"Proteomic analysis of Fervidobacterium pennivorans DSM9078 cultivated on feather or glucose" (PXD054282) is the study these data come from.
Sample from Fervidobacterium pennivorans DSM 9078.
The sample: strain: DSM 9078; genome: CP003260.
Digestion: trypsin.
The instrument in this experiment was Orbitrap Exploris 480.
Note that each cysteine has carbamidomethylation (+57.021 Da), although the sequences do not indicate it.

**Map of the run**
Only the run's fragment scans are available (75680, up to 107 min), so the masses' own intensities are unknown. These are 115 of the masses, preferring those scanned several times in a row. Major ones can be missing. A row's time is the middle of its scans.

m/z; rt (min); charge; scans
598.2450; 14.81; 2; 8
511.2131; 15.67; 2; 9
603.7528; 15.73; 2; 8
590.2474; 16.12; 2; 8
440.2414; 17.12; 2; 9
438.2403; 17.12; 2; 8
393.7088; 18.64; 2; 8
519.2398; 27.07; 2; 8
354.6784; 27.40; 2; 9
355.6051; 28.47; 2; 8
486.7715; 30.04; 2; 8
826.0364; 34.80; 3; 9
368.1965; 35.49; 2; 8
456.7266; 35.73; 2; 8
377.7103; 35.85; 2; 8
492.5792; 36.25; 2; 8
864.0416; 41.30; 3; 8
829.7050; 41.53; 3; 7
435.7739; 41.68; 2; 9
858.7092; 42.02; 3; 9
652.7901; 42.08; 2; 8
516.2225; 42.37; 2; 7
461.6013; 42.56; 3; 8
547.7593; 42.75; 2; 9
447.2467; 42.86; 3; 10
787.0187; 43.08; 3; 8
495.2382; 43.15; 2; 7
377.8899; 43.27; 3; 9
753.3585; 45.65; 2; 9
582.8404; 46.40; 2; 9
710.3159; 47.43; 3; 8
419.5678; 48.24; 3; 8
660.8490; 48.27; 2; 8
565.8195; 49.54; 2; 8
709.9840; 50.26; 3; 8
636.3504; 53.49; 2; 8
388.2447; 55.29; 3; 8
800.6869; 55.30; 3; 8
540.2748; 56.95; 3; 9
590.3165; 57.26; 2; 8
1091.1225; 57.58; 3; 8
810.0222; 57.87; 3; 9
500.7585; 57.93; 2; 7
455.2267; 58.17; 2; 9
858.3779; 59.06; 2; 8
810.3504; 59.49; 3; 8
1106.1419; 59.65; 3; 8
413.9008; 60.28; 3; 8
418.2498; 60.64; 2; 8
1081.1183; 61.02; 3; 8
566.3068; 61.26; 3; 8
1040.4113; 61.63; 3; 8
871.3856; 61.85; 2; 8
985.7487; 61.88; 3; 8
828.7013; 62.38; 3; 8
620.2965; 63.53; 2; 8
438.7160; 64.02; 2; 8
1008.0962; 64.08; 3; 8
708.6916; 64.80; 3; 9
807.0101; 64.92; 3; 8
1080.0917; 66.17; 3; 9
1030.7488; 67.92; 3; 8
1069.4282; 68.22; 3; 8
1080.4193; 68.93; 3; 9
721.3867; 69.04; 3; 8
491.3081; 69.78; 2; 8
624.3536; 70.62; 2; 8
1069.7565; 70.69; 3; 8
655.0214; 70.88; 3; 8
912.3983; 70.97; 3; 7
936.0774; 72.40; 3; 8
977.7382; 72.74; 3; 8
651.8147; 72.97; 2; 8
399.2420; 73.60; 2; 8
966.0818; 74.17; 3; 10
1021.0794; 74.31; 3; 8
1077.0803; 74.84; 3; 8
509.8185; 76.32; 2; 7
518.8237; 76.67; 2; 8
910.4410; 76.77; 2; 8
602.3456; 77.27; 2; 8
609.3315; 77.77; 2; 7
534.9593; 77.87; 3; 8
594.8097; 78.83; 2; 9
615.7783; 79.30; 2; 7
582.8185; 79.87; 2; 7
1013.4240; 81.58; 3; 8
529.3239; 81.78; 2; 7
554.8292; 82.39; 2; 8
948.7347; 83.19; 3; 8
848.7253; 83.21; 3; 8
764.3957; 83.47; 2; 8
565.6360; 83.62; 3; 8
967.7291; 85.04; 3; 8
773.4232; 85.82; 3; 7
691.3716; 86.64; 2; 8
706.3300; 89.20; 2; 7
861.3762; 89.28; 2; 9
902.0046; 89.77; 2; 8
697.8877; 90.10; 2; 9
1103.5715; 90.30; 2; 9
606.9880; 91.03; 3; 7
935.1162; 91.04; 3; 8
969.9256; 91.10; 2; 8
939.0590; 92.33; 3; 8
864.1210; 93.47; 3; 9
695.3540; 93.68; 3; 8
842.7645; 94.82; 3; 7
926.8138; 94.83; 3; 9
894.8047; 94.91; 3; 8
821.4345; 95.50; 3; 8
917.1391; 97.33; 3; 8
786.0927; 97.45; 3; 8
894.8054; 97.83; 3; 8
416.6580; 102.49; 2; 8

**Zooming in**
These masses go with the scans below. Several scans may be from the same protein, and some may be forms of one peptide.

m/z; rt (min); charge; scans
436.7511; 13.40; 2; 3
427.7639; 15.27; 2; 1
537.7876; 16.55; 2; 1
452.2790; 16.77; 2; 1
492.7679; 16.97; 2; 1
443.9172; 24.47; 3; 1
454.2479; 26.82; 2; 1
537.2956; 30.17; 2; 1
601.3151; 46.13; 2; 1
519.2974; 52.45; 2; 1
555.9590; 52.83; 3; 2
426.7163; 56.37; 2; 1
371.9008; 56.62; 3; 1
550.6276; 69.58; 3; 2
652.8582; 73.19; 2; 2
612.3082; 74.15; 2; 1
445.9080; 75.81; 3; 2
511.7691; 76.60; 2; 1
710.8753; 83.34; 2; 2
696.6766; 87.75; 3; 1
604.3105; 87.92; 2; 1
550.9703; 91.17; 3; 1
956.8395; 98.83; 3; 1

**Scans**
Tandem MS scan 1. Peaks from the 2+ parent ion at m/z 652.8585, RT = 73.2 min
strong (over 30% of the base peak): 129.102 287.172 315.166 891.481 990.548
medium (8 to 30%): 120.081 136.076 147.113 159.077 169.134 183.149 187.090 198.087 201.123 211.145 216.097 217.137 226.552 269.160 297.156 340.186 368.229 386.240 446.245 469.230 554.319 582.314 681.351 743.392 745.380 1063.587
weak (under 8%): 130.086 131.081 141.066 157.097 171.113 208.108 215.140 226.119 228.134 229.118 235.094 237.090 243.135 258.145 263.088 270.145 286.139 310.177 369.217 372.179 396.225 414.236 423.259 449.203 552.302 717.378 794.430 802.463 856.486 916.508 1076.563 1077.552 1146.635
Top candidate: GTGVVPLEELYK
P(correct): 99%
Protein: (E)-4-hydroxy-3-methyl-but-2-enyl pyrophosphate reductase (Ferpe_1885, H9UEJ1)
Labelled peaks: 147.11 y_1 +K | 310.18 y_2 +Y | 423.26 y_3 +L | 552.30 y_4 +E | 681.35 y_5 +E | 794.43 y_6 +L | 891.48 y_7 +P | 446.25 y_7++ | 990.55 y_8 +V | 1146.64 y_10 +GV | 159.08 b_2 +GT | 216.10 b_3 +G | 315.17 b_4 +V | 414.24 b_5 +V | 129.10 y_1-H2O | 130.09 y_1-NH3 | 141.07 b_2-H2O | 198.09 b_3-H2O | 297.16 b_4-H2O | 396.23 b_5-H2O | 131.08 a_2 | 287.17 a_4 | 386.24 a_5 | 157.10 GV internal | 183.15 PL-CO internal | 211.15 PL internal | 215.14 LE-CO internal | 243.14 LE internal | 258.15 TGV internal | 340.19 PLE internal | 372.18 LEE internal | 469.23 PLEE internal | 582.31 PLEEL internal | 745.38 PLEELY internal | 136.08 immonium Y
Likely also present: DIGYLPGALEEK, charge 2, m/z 652.84; its peaks: 229.12 b_2 | 286.14 b_3 | 449.20 b_4 | 743.39 y_7 | 1076.56 y_10

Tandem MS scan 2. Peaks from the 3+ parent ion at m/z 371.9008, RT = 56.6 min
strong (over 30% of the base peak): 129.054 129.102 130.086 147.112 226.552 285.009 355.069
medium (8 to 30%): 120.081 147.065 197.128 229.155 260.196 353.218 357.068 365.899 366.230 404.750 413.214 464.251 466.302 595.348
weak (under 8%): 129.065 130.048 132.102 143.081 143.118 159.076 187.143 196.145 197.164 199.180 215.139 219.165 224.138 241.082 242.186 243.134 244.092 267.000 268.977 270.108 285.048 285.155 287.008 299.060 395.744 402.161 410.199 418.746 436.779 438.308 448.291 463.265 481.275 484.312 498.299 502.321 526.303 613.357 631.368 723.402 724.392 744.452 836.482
Top candidate: QIKLEEILK
P(correct): 99%
Protein: Translation initiation factor IF-2 (infB, H9UEB1)
Labelled peaks: 147.11 y_1 +K | 260.20 y_2 +L | 187.14 y_3++ +I | 502.32 y_4 +E | 631.37 y_5 +E | 744.45 y_6 +L | 436.78 y_7++ +K | 129.10 y_1-H2O | 130.09 y_1-NH3 | 242.19 y_2-H2O | 484.31 y_4-H2O | 613.36 y_5-H2O | 224.14 b_2-H2O | 353.22 b_3-NH3 | 466.30 b_4-NH3 | 595.35 b_5-NH3 | 723.40 b_6-H2O | 724.39 b_6-NH3 | 836.48 b_7-H2O | 418.75 b_7-H2O++ | 365.90 parent-H2O+++ | 366.23 parent-NH3+++

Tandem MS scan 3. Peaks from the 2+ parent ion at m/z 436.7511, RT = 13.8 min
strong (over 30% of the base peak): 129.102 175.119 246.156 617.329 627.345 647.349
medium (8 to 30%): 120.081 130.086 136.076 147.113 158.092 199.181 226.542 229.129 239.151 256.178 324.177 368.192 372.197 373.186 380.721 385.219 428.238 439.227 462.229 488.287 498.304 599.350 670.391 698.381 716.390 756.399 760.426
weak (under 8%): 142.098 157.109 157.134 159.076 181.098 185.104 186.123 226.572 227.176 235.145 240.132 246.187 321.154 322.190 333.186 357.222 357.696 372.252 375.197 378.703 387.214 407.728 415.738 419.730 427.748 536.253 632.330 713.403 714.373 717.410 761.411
Top candidate: VREIEAR
P(correct): 99%
Protein: Translation initiation factor IF-2 (infB, H9UEB1)
Labelled peaks: 175.12 y_1 +R | 246.16 y_2 +A | 375.20 y_3 +E | 488.29 y_4 +I | 617.33 y_5 +E | 387.21 y_6++ +R | 256.18 b_2 +VR | 385.22 b_3 +E | 498.30 b_4 +I | 627.35 b_5 +E | 698.38 b_6 +A | 157.11 y_1-H2O | 158.09 y_1-NH3 | 229.13 y_2-NH3 | 756.40 y_6-NH3 | 378.70 y_6-NH3++ | 239.15 b_2-NH3 | 368.19 b_3-NH3 | 357.22 a_3 | 599.35 a_5 | 670.39 a_6 | 427.75 parent-H2O++ | 428.24 parent-NH3++

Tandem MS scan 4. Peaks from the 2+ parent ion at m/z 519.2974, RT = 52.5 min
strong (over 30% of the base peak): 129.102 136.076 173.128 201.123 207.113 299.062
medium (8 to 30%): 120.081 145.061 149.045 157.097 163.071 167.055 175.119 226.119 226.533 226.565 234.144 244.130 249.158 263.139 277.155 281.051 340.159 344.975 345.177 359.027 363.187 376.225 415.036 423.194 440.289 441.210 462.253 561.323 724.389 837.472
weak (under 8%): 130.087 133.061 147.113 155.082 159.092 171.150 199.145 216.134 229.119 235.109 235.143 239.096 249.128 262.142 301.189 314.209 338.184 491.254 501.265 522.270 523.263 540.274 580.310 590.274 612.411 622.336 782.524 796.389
Top candidate: SIIYVVESK
P(correct): 99%
Protein: Translation initiation factor IF-2 (infB, H9UEB1)
Labelled peaks: 147.11 y_1 +K | 234.14 y_2 +S | 363.19 y_3 +E | 462.25 y_4 +V | 561.32 y_5 +V | 724.39 y_6 +Y | 837.47 y_7 +I | 201.12 b_2 +SI | 314.21 b_3 +I | 129.10 y_1-H2O | 130.09 y_1-NH3 | 216.13 y_2-H2O | 345.18 y_3-H2O | 173.13 a_2 | 376.23 IYV internal | 491.25 YVVE internal | 136.08 immonium Y

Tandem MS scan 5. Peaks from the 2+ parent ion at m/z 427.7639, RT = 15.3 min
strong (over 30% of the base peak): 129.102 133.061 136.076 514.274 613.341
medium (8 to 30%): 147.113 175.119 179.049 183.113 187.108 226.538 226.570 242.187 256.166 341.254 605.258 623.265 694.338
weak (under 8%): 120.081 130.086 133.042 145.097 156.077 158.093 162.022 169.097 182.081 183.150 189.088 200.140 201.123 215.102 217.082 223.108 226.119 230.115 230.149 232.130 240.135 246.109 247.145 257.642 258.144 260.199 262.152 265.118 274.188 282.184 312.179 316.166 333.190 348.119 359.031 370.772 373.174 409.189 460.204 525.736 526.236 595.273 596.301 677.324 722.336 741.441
Top candidate: IKVPQNR
P(correct): 85%
Not ruled out: something unlisted (15%)
Protein: Translation initiation factor IF-2 (infB, H9UEB1)
Labelled peaks: 175.12 y_1 +R | 514.27 y_4 +PQN | 257.64 y_4++ | 613.34 y_5 +V | 741.44 y_6 +K | 242.19 b_2 +IK | 341.25 b_3 +V | 158.09 y_1-NH3

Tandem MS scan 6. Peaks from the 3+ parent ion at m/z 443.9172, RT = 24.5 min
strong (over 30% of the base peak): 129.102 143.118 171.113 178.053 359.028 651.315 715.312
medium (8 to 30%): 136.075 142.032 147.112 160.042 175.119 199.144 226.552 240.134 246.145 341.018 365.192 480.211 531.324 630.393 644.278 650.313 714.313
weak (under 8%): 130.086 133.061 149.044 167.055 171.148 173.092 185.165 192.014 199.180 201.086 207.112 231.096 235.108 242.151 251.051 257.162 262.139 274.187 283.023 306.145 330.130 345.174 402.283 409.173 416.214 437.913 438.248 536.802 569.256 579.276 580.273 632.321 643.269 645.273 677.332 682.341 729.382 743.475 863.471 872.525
Top candidate: EKAEEIVEKVR
P(correct): 90%
Protein: Translation initiation factor IF-2 (infB, H9UEB1)
Labelled peaks: 175.12 y_1 +R | 274.19 y_2 +V | 402.28 y_3 +K | 531.32 y_4 +E | 630.39 y_5 +V | 743.48 y_6 +I | 872.53 y_7 +E | 536.80 y_9++ +AE | 257.16 y_2-NH3 | 240.13 b_2-H2O | 569.26 b_5-H2O | 682.34 b_6-H2O | 437.91 parent-H2O+++ | 438.25 parent-H2O+++ iso1
Likely also present: AVAYAM[+15.9949]DK, charge 2, m/z 442.71; its peaks: 147.11 y_1 | 171.11 b_2 | 242.15 b_3 | 262.14 y_2 | 409.17 y_3 | 480.21 y_4 | 714.31 y_6

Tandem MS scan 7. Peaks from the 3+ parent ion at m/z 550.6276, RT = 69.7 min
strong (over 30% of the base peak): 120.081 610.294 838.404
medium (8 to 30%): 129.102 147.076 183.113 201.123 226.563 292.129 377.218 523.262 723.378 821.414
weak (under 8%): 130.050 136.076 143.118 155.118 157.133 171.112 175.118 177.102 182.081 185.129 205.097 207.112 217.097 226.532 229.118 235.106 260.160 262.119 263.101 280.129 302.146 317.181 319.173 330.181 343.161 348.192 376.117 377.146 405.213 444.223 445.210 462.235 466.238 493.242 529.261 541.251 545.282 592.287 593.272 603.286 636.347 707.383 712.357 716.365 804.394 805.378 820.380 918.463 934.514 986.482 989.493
Top candidate: KVMEDILNAFREGK
P(correct): 90%
Protein: (E)-4-hydroxy-3-methyl-but-2-enyl pyrophosphate reductase (Ferpe_1885, H9UEJ1)
Labelled peaks: 636.35 y_5 | 707.38 y_6 +A | 821.41 y_7 +N | 934.51 y_8 +L | 603.29 b_5 | 302.15 b_5++ | 716.37 b_6 +I | 129.10 y_1-H2O | 804.39 y_7-NH3 | 376.12 MED internal | 120.08 immonium F

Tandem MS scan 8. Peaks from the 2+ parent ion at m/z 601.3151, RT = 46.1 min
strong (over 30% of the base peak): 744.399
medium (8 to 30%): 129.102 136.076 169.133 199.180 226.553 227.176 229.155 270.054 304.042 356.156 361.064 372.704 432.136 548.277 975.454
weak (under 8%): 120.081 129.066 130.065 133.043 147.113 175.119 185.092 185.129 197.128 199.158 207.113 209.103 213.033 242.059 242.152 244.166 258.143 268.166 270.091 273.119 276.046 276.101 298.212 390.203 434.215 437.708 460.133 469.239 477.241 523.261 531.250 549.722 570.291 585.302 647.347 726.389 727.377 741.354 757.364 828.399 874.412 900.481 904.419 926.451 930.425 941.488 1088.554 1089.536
Top candidate: IIAYGNTLHAE
P(correct): 95%
Protein: (E)-4-hydroxy-3-methyl-but-2-enyl pyrophosphate reductase (Ferpe_1885, H9UEJ1)
Labelled peaks: 356.16 y_3 +HAE | 469.24 y_4 +L | 570.29 y_5 +T | 741.35 y_7 +GN | 904.42 y_8 +Y | 975.45 y_9 +A | 1088.55 y_10 +I | 227.18 b_2 +II | 298.21 b_3 +A | 199.18 a_2 | 136.08 immonium Y

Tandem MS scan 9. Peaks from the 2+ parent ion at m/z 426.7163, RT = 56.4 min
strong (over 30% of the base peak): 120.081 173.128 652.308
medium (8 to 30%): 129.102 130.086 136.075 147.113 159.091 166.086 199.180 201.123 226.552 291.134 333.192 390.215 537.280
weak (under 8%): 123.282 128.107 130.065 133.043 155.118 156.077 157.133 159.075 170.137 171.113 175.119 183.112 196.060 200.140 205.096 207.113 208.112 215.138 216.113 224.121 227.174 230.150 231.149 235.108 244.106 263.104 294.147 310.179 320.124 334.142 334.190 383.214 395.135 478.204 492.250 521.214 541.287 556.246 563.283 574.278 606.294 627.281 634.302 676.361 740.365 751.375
Top candidate: TVDFGWK
P(correct): 99%
Protein: (E)-4-hydroxy-3-methyl-but-2-enyl pyrophosphate reductase (Ferpe_1885, H9UEJ1)
Labelled peaks: 147.11 y_1 +K | 333.19 y_2 +W | 390.22 y_3 +G | 537.28 y_4 +F | 652.31 y_5 +D | 751.38 y_6 +V | 201.12 b_2 +TV | 129.10 y_1-H2O | 130.09 y_1-NH3 | 634.30 y_5-H2O | 183.11 b_2-H2O | 173.13 a_2 | 205.10 FG internal | 216.11 GW-CO internal | 235.11 DF-CO internal | 244.11 GW internal | 263.10 DF internal | 320.12 DFG internal | 120.08 immonium F | 159.09 immonium W

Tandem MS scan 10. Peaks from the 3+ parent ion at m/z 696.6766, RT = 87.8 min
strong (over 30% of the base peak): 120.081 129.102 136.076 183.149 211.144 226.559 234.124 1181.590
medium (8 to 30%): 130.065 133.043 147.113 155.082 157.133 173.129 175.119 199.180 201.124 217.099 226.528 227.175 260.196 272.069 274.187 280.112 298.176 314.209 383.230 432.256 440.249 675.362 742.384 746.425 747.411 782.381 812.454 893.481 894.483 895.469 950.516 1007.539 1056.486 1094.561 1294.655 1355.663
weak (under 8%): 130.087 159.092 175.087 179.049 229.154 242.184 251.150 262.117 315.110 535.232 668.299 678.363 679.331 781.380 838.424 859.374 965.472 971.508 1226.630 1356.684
Top candidate: NFDDIKEGDELEFYIIK
P(correct): 90%
Protein: Translation initiation factor IF-2 (infB, H9UEB1)
Labelled peaks: 147.11 y_1 +K | 260.20 y_2 +I | 812.45 y_6 | 1226.63 y_10 | 1355.66 y_11 +E | 742.38 y_12++ +K | 262.12 b_2 +NF | 129.10 y_1-H2O | 130.09 y_1-NH3 | 242.18 y_2-H2O | 234.12 a_2 | 120.08 immonium F | 136.08 immonium Y

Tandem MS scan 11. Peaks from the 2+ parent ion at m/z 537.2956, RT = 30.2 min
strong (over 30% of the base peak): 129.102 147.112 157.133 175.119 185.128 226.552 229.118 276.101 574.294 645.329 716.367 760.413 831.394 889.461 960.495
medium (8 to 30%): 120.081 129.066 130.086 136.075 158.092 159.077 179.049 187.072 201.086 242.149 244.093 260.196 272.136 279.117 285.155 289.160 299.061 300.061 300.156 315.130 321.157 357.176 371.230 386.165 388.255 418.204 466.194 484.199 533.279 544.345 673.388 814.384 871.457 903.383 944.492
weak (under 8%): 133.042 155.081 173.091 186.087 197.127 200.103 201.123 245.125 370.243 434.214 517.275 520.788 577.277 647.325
Top candidate: LAESEGVQIK
P(correct): 99%
Protein: Translation initiation factor IF-2 (infB, H9UEB1)
Labelled peaks: 147.11 y_1 +K | 260.20 y_2 +I | 388.26 y_3 +Q | 544.35 y_5 +GV | 673.39 y_6 +E | 760.41 y_7 +S | 889.46 y_8 +E | 960.50 y_9 +A | 185.13 b_2 +LA | 814.38 b_8 | 129.10 y_1-H2O | 130.09 y_1-NH3 | 370.24 y_3-H2O | 371.23 y_3-NH3 | 871.46 y_8-H2O | 157.13 a_2 | 285.16 GVQ internal
Likely also present: GALDAAGVENR, charge 2, m/z 536.77; its peaks: 129.07 b_2 | 175.12 y_1 | 242.15 b_3 | 289.16 y_2 | 357.18 b_4 | 418.20 y_3 | 517.28 y_4 | 574.29 y_5 | 645.33 y_6 | 716.37 y_7 | 831.39 y_8

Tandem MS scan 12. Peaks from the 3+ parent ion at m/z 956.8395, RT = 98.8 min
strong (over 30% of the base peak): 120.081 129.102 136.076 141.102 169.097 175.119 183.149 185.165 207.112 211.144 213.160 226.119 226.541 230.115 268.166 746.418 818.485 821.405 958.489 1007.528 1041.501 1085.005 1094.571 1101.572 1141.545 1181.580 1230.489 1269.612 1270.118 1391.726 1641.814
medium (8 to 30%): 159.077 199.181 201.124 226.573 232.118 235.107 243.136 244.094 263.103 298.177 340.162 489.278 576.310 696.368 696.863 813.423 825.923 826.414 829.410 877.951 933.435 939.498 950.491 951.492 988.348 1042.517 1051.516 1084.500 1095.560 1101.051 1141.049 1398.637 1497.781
Top candidate: VLIENVVEAFLPGSESNIKEGEELPR
P(correct): 45%
Not ruled out: VLIENVVEAFLPGSESNLKEGEELPR (45%)
Protein: (E)-4-hydroxy-3-methyl-but-2-enyl pyrophosphate reductase (Ferpe_1885, H9UEJ1)
Labelled peaks for the leading candidate: 175.12 y_1 +R | 829.41 y_7 | 1641.81 y_15 | 821.41 y_15++ | 877.95 y_16++ +L | 951.49 y_17++ +F | 1051.52 y_19++ +EA | 1101.05 y_20++ +V | 213.16 b_2 +VL | 939.50 y_8-H2O | 1042.52 y_19-H2O++ | 185.17 a_2 | 268.17 LPG internal | 120.08 immonium F

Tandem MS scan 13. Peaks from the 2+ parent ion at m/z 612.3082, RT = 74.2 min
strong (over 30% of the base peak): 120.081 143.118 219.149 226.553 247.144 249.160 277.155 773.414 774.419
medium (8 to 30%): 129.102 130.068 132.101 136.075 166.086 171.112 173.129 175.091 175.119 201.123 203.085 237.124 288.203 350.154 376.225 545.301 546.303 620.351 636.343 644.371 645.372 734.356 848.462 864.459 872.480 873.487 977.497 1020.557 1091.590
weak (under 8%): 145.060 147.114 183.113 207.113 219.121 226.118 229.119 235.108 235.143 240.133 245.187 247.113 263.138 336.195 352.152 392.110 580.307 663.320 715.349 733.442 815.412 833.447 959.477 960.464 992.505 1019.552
Top candidate: VM[+15.9949]EDILNAFR
P(correct): 99%
Protein: (E)-4-hydroxy-3-methyl-but-2-enyl pyrophosphate reductase (Ferpe_1885, H9UEJ1)
Labelled peaks: 175.12 y_1 +R | 620.35 y_5 | 733.44 y_6 +I | 848.46 y_7 +D | 977.50 y_8 +E | 247.11 b_2 +VM[+15.9949] | 959.48 y_8-H2O | 960.46 y_8-NH3 | 183.11 b_2-CH4SO | 580.31 parent-CH4SO++ | 120.08 immonium F

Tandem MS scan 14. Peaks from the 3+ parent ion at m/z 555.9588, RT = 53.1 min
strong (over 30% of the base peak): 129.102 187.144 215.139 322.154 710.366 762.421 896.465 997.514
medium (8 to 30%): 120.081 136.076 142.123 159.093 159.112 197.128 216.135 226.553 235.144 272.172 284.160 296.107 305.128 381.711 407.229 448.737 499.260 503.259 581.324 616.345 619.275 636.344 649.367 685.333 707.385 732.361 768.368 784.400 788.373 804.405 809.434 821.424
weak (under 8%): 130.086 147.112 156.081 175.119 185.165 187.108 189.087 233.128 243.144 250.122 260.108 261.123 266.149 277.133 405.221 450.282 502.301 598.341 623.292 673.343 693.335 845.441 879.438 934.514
Compared with scan 7, the neutral mass is about 15.99 Da heavier. The peaks in common include scan 7's y_5, y_6, y_7 and y_8. Moved by the same mass: that scan's b_5 to 619.28, b_6 to 732.36.
Top candidate: KVM[+15.9949]EDILNAFREGK
P(correct): 90%
Protein: (E)-4-hydroxy-3-methyl-but-2-enyl pyrophosphate reductase (Ferpe_1885, H9UEJ1)
Labelled peaks: 147.11 y_1 +K | 636.34 y_5 | 707.39 y_6 +A | 821.42 y_7 +N | 934.51 y_8 +L | 619.28 b_5 | 732.36 b_6 +I | 845.44 b_7 +L | 129.10 y_1-H2O | 130.09 y_1-NH3 | 187.11 y_2-NH3 | 804.41 y_7-NH3 | 120.08 immonium F

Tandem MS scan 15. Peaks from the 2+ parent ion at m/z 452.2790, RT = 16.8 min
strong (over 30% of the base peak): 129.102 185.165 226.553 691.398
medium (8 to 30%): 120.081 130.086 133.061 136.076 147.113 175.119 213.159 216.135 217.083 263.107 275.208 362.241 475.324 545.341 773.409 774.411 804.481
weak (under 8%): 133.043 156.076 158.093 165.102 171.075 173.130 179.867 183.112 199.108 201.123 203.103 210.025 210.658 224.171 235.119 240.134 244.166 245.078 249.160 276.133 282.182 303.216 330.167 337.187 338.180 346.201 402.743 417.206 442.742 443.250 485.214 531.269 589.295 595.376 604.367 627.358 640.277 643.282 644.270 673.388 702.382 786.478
Top candidate: VLSEISKK
P(correct): 99%
Protein: (E)-4-hydroxy-3-methyl-but-2-enyl pyrophosphate reductase (Ferpe_1885, H9UEJ1)
Labelled peaks: 147.11 y_1 +K | 275.21 y_2 +K | 362.24 y_3 +S | 475.32 y_4 +I | 604.37 y_5 +E | 691.40 y_6 +S | 346.20 y_6++ | 804.48 y_7 +L | 402.74 y_7++ | 213.16 b_2 +VL | 129.10 y_1-H2O | 130.09 y_1-NH3 | 673.39 y_6-H2O | 786.48 y_7-H2O | 282.18 b_3-H2O | 185.17 a_2 | 173.13 LS-CO internal | 183.11 LS-H2O internal | 201.12 LS internal | 216.14 SK internal | 217.08 SE internal | 330.17 LSE internal | 443.25 LSEI internal

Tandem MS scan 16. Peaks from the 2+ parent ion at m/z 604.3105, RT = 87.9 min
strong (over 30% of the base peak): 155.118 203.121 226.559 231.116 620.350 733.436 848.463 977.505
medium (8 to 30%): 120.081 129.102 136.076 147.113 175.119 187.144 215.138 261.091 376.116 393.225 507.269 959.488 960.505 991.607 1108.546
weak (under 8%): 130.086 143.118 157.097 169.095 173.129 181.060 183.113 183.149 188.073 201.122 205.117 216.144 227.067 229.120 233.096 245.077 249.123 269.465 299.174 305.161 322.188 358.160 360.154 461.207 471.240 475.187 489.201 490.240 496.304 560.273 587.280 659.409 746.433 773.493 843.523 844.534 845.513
Compared with scan 13, this peptide measures about 16.00 Da lighter. The peaks in common include that scan's y_1, y_5, y_6, y_7 and y_8. Shifted by that mass: that scan's b_2 to 231.12.
Top candidate: VMEDILNAFR
P(correct): 99%
Protein: (E)-4-hydroxy-3-methyl-but-2-enyl pyrophosphate reductase (Ferpe_1885, H9UEJ1)
Labelled peaks: 175.12 y_1 +R | 322.19 y_2 +F | 393.23 y_3 +A | 507.27 y_4 +N | 620.35 y_5 +L | 733.44 y_6 +I | 848.46 y_7 +D | 977.51 y_8 +E | 1108.55 y_9 +M | 231.12 b_2 +VM | 475.19 b_4 +ED | 305.16 y_2-NH3 | 490.24 y_4-NH3 | 959.49 y_8-H2O | 203.12 a_2 | 201.12 DI-CO internal | 227.07 ED-H2O internal | 229.12 DI internal | 233.10 ME-CO internal | 245.08 ED internal | 261.09 ME internal | 358.16 EDI internal | 376.12 MED internal | 489.20 MEDI internal | 120.08 immonium F

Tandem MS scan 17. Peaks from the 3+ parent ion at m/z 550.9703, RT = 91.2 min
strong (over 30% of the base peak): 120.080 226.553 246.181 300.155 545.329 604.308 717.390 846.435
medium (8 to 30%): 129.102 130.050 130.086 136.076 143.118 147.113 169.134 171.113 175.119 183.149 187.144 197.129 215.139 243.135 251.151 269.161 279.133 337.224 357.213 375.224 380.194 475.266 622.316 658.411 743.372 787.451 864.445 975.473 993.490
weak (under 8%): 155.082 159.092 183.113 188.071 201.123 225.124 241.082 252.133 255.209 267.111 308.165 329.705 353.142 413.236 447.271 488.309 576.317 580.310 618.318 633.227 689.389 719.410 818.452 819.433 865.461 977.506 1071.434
Top candidate: ELLHELEELGIEVK
P(correct): 99%
Protein: Translation initiation factor IF-2 (infB, H9UEB1)
Labelled peaks: 147.11 y_1 +K | 246.18 y_2 +V | 375.22 y_3 +E | 488.31 y_4 +I | 545.33 y_5 +G | 658.41 y_6 +L | 329.71 y_6++ | 787.45 y_7 +E | 243.14 b_2 +EL | 622.32 b_5 +LHE | 864.45 b_7 +LE | 993.49 b_8 +E | 129.10 y_1-H2O | 130.09 y_1-NH3 | 357.21 y_3-H2O | 225.12 b_2-H2O | 475.27 b_4-H2O | 604.31 b_5-H2O | 717.39 b_6-H2O | 846.44 b_7-H2O | 975.47 b_8-H2O | 215.14 a_2 | 143.12 LG-CO internal | 171.11 LG internal | 251.15 LH internal | 267.11 HE internal | 300.16 ELG internal | 380.19 LHE internal | 413.24 ELGI internal

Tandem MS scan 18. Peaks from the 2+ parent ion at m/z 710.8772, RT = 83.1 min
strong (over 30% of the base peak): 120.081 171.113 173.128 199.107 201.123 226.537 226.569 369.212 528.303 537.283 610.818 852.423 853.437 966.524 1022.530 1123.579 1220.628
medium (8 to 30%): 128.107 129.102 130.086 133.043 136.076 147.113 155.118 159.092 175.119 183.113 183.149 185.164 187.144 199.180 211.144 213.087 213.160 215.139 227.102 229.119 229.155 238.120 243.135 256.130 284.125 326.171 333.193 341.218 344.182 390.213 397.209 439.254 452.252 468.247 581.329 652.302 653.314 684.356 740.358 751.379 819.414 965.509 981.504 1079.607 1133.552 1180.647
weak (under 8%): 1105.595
Relative to scan 9, the neutral mass is about 568.32 Da heavier. The peaks in common include scan 9's y_1, y_2, y_3, y_4, y_5 and y_6.
Top candidate: VTPTGLTVDFGWK
P(correct): 99%
Protein: (E)-4-hydroxy-3-methyl-but-2-enyl pyrophosphate reductase (Ferpe_1885, H9UEJ1)
Labelled peaks: 147.11 y_1 +K | 333.19 y_2 +W | 390.21 y_3 +G | 537.28 y_4 +F | 652.30 y_5 +D | 751.38 y_6 +V | 852.42 y_7 +T | 965.51 y_8 +L | 1022.53 y_9 +G | 1123.58 y_10 +T | 1220.63 y_11 +P | 610.82 y_11++ | 201.12 b_2 +VT | 129.10 y_1-H2O | 130.09 y_1-NH3 | 183.11 b_2-H2O | 173.13 a_2 | 238.12 PTG-H2O internal | 256.13 PTG internal | 369.21 PTGL internal | 120.08 immonium F | 159.09 immonium W

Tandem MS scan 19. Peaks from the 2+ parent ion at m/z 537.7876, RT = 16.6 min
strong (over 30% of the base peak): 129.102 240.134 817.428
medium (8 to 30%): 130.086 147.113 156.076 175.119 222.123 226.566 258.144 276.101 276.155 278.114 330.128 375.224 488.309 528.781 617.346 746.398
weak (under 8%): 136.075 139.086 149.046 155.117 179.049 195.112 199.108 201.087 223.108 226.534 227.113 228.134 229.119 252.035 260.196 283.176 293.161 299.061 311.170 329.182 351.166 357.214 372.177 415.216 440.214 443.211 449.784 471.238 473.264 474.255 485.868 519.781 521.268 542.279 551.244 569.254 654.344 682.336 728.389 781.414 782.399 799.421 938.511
Relative to scan 6, the neutral mass is about 255.17 Da lighter. Moved by the same mass: scan 6's y_3 to 147.11 (y_1 here), y_4 to 276.16 (y_2 here), y_5 to 375.22 (y_3 here), y_6 to 488.31 (y_4 here), y_7 to 617.35 (y_5 here).
Top candidate: EKAEEIVEK
P(correct): 99%
Protein: Translation initiation factor IF-2 (infB, H9UEB1)
Labelled peaks: 147.11 y_1 +K | 276.16 y_2 +E | 375.22 y_3 +V | 488.31 y_4 +I | 617.35 y_5 +E | 746.40 y_6 +E | 817.43 y_7 +A | 473.26 y_8++ +K | 258.14 b_2 +EK | 329.18 b_3 +A | 799.42 b_7 | 129.10 y_1-H2O | 130.09 y_1-NH3 | 357.21 y_3-H2O | 728.39 y_6-H2O | 240.13 b_2-H2O | 311.17 b_3-H2O | 440.21 b_4-H2O | 569.25 b_5-H2O | 682.34 b_6-H2O | 781.41 b_7-H2O | 782.40 b_7-NH3 | 528.78 parent-H2O++ | 201.09 AE internal | 229.12 VE internal | 330.13 AEE internal | 372.18 EEI internal | 443.21 AEEI internal

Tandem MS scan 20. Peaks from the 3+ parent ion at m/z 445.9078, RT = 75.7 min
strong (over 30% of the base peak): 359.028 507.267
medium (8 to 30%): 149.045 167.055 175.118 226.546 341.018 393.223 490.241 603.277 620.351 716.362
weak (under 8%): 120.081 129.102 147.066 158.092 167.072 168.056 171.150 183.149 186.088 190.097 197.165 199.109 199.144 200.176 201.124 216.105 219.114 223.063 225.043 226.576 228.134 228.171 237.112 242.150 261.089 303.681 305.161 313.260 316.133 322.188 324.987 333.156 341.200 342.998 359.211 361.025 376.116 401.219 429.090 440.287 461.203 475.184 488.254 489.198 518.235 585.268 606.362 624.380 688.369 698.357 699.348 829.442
Compared with scan 16, this peptide measures about 128.10 Da heavier. Recurring here: that scan's y_1, y_2, y_3, y_4 and y_5. Moved by the same mass: scan 16's b_2 to 359.21 (b_3 here), b_4 to 603.28 (b_5 here).
Top candidate: KVMEDILNAFR
P(correct): 99%
Protein: (E)-4-hydroxy-3-methyl-but-2-enyl pyrophosphate reductase (Ferpe_1885, H9UEJ1)
Labelled peaks: 175.12 y_1 +R | 322.19 y_2 +F | 393.22 y_3 +A | 507.27 y_4 +N | 620.35 y_5 +L | 228.17 b_2 +KV | 359.21 b_3 +M | 488.25 b_4 +E | 603.28 b_5 +D | 716.36 b_6 +I | 829.44 b_7 +L | 158.09 y_1-NH3 | 305.16 y_2-NH3 | 490.24 y_4-NH3 | 341.20 b_3-H2O | 585.27 b_5-H2O | 698.36 b_6-H2O | 200.18 a_2 | 688.37 a_6 | 333.16 NAF internal | 376.12 MED internal | 475.18 VMED internal | 489.20 MEDI internal | 120.08 immonium F

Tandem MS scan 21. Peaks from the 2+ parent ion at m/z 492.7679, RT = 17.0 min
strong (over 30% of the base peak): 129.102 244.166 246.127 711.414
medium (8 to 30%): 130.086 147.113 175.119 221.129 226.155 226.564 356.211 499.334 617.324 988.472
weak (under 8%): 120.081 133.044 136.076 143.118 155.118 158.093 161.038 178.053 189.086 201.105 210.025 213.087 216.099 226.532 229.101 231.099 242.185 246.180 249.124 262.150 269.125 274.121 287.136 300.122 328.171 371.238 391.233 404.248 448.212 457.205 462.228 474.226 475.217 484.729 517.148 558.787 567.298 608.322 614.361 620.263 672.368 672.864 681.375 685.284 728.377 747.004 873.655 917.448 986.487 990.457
Top candidate: CIPDKPVR
P(correct): 98%
Protein: Translation initiation factor IF-2 (infB, H9UEB1)
Labelled peaks: 175.12 y_1 +R | 371.24 y_3 +PV | 499.33 y_4 +K | 614.36 y_5 +D | 711.41 y_6 +P | 356.21 y_6++ | 274.12 b_2 +CI | 158.09 y_1-NH3 | 133.04 a_1 | 246.13 a_2

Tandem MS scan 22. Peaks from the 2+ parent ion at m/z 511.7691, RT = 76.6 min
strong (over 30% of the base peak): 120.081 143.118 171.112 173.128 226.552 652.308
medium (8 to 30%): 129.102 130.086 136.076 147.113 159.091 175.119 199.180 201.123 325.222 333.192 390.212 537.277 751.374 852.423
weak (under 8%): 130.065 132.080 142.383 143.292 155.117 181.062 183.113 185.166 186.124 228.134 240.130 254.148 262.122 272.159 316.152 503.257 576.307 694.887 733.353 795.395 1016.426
Against scan 9, this peptide measures about 170.11 Da heavier. The peaks in common include that scan's y_1, y_2, y_3, y_4, y_5 and y_6.
Top candidate: GLTVDFGWK
P(correct): 99%
Protein: (E)-4-hydroxy-3-methyl-but-2-enyl pyrophosphate reductase (Ferpe_1885, H9UEJ1)
Labelled peaks: 147.11 y_1 +K | 333.19 y_2 +W | 390.21 y_3 +G | 537.28 y_4 +F | 652.31 y_5 +D | 751.37 y_6 +V | 852.42 y_7 +T | 171.11 b_2 +GL | 272.16 b_3 +T | 129.10 y_1-H2O | 130.09 y_1-NH3 | 254.15 b_3-H2O | 143.12 a_2 | 503.26 parent-NH3++ | 173.13 TV-CO internal | 183.11 TV-H2O internal | 201.12 TV internal | 316.15 TVD internal | 120.08 immonium F | 159.09 immonium W

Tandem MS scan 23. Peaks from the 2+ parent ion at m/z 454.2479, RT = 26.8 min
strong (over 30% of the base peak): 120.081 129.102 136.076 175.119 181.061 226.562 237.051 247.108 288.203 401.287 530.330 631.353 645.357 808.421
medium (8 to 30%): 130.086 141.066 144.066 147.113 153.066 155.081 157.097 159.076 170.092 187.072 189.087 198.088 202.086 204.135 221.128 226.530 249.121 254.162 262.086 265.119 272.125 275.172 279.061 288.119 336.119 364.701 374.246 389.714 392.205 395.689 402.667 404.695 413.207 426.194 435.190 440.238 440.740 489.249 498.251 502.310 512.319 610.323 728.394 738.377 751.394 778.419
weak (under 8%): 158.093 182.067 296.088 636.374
Top candidate: VGDYVVAGK
P(correct): 99%
Protein: Translation initiation factor IF-2 (infB, H9UEB1)
Labelled peaks: 147.11 y_1 +K | 204.14 y_2 +G | 275.17 y_3 +A | 374.25 y_4 +V | 636.37 y_6 +YV | 751.39 y_7 +D | 808.42 y_8 +G | 157.10 b_2 +VG | 272.13 b_3 +D | 435.19 b_4 +Y | 130.09 y_1-NH3 | 129.10 a_2 | 336.12 GDY internal | 136.08 immonium Y

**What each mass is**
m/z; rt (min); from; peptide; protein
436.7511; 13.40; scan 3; VREIEAR; infB
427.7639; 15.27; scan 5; IKVPQNR; infB
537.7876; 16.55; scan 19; EKAEEIVEK; infB
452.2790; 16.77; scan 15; VLSEISKK; (E)-4-hydroxy-3-methyl-but-2-enyl pyrophosphate reductase (H9UEJ1)
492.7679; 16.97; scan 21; CIPDKPVR; infB
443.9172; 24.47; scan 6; EKAEEIVEKVR; infB
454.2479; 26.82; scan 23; VGDYVVAGK; infB
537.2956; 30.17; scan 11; LAESEGVQIK; infB
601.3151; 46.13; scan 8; IIAYGNTLHAE; (E)-4-hydroxy-3-methyl-but-2-enyl pyrophosphate reductase (H9UEJ1)
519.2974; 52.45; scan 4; SIIYVVESK; infB
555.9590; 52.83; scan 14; KVM[+15.9949]EDILNAFREGK; (E)-4-hydroxy-3-methyl-but-2-enyl pyrophosphate reductase (H9UEJ1)
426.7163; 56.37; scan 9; TVDFGWK; (E)-4-hydroxy-3-methyl-but-2-enyl pyrophosphate reductase (H9UEJ1)
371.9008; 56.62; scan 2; QIKLEEILK; infB
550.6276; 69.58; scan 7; KVMEDILNAFREGK; (E)-4-hydroxy-3-methyl-but-2-enyl pyrophosphate reductase (H9UEJ1)
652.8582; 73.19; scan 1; GTGVVPLEELYK; (E)-4-hydroxy-3-methyl-but-2-enyl pyrophosphate reductase (H9UEJ1)
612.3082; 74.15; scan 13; VM[+15.9949]EDILNAFR; (E)-4-hydroxy-3-methyl-but-2-enyl pyrophosphate reductase (H9UEJ1)
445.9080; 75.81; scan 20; KVMEDILNAFR; (E)-4-hydroxy-3-methyl-but-2-enyl pyrophosphate reductase (H9UEJ1)
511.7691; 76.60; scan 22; GLTVDFGWK; (E)-4-hydroxy-3-methyl-but-2-enyl pyrophosphate reductase (H9UEJ1)
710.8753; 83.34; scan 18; VTPTGLTVDFGWK; (E)-4-hydroxy-3-methyl-but-2-enyl pyrophosphate reductase (H9UEJ1)
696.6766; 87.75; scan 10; NFDDIKEGDELEFYIIK; infB
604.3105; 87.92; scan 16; VMEDILNAFR; (E)-4-hydroxy-3-methyl-but-2-enyl pyrophosphate reductase (H9UEJ1)
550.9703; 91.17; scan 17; ELLHELEELGIEVK; infB
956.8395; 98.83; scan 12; VLIENVVEAFLPGSESNIKEGEELPR (I or L uncertain); (E)-4-hydroxy-3-methyl-but-2-enyl pyrophosphate reductase (H9UEJ1)

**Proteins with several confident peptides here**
- Scans 1, 7, 8, 9, 12, 13, 14, 15, 16, 18, 20 and 22: 10 peptides of (E)-4-hydroxy-3-methyl-but-2-enyl pyrophosphate reductase (Ferpe_1885, H9UEJ1). These scans cover residues 77-84, 112-122, 346-370, 406-419 and 435-460 of its 865 residues.
- Scans 2, 3, 4, 5, 6, 10, 11, 17, 19, 21 and 23: 11 peptides of Translation initiation factor IF-2 (infB, H9UEB1). These scans cover residues 19-32, 96-102, 343-350, 377-385, 423-447, 454-462, 540-549 and 650-666 of its 684 residues.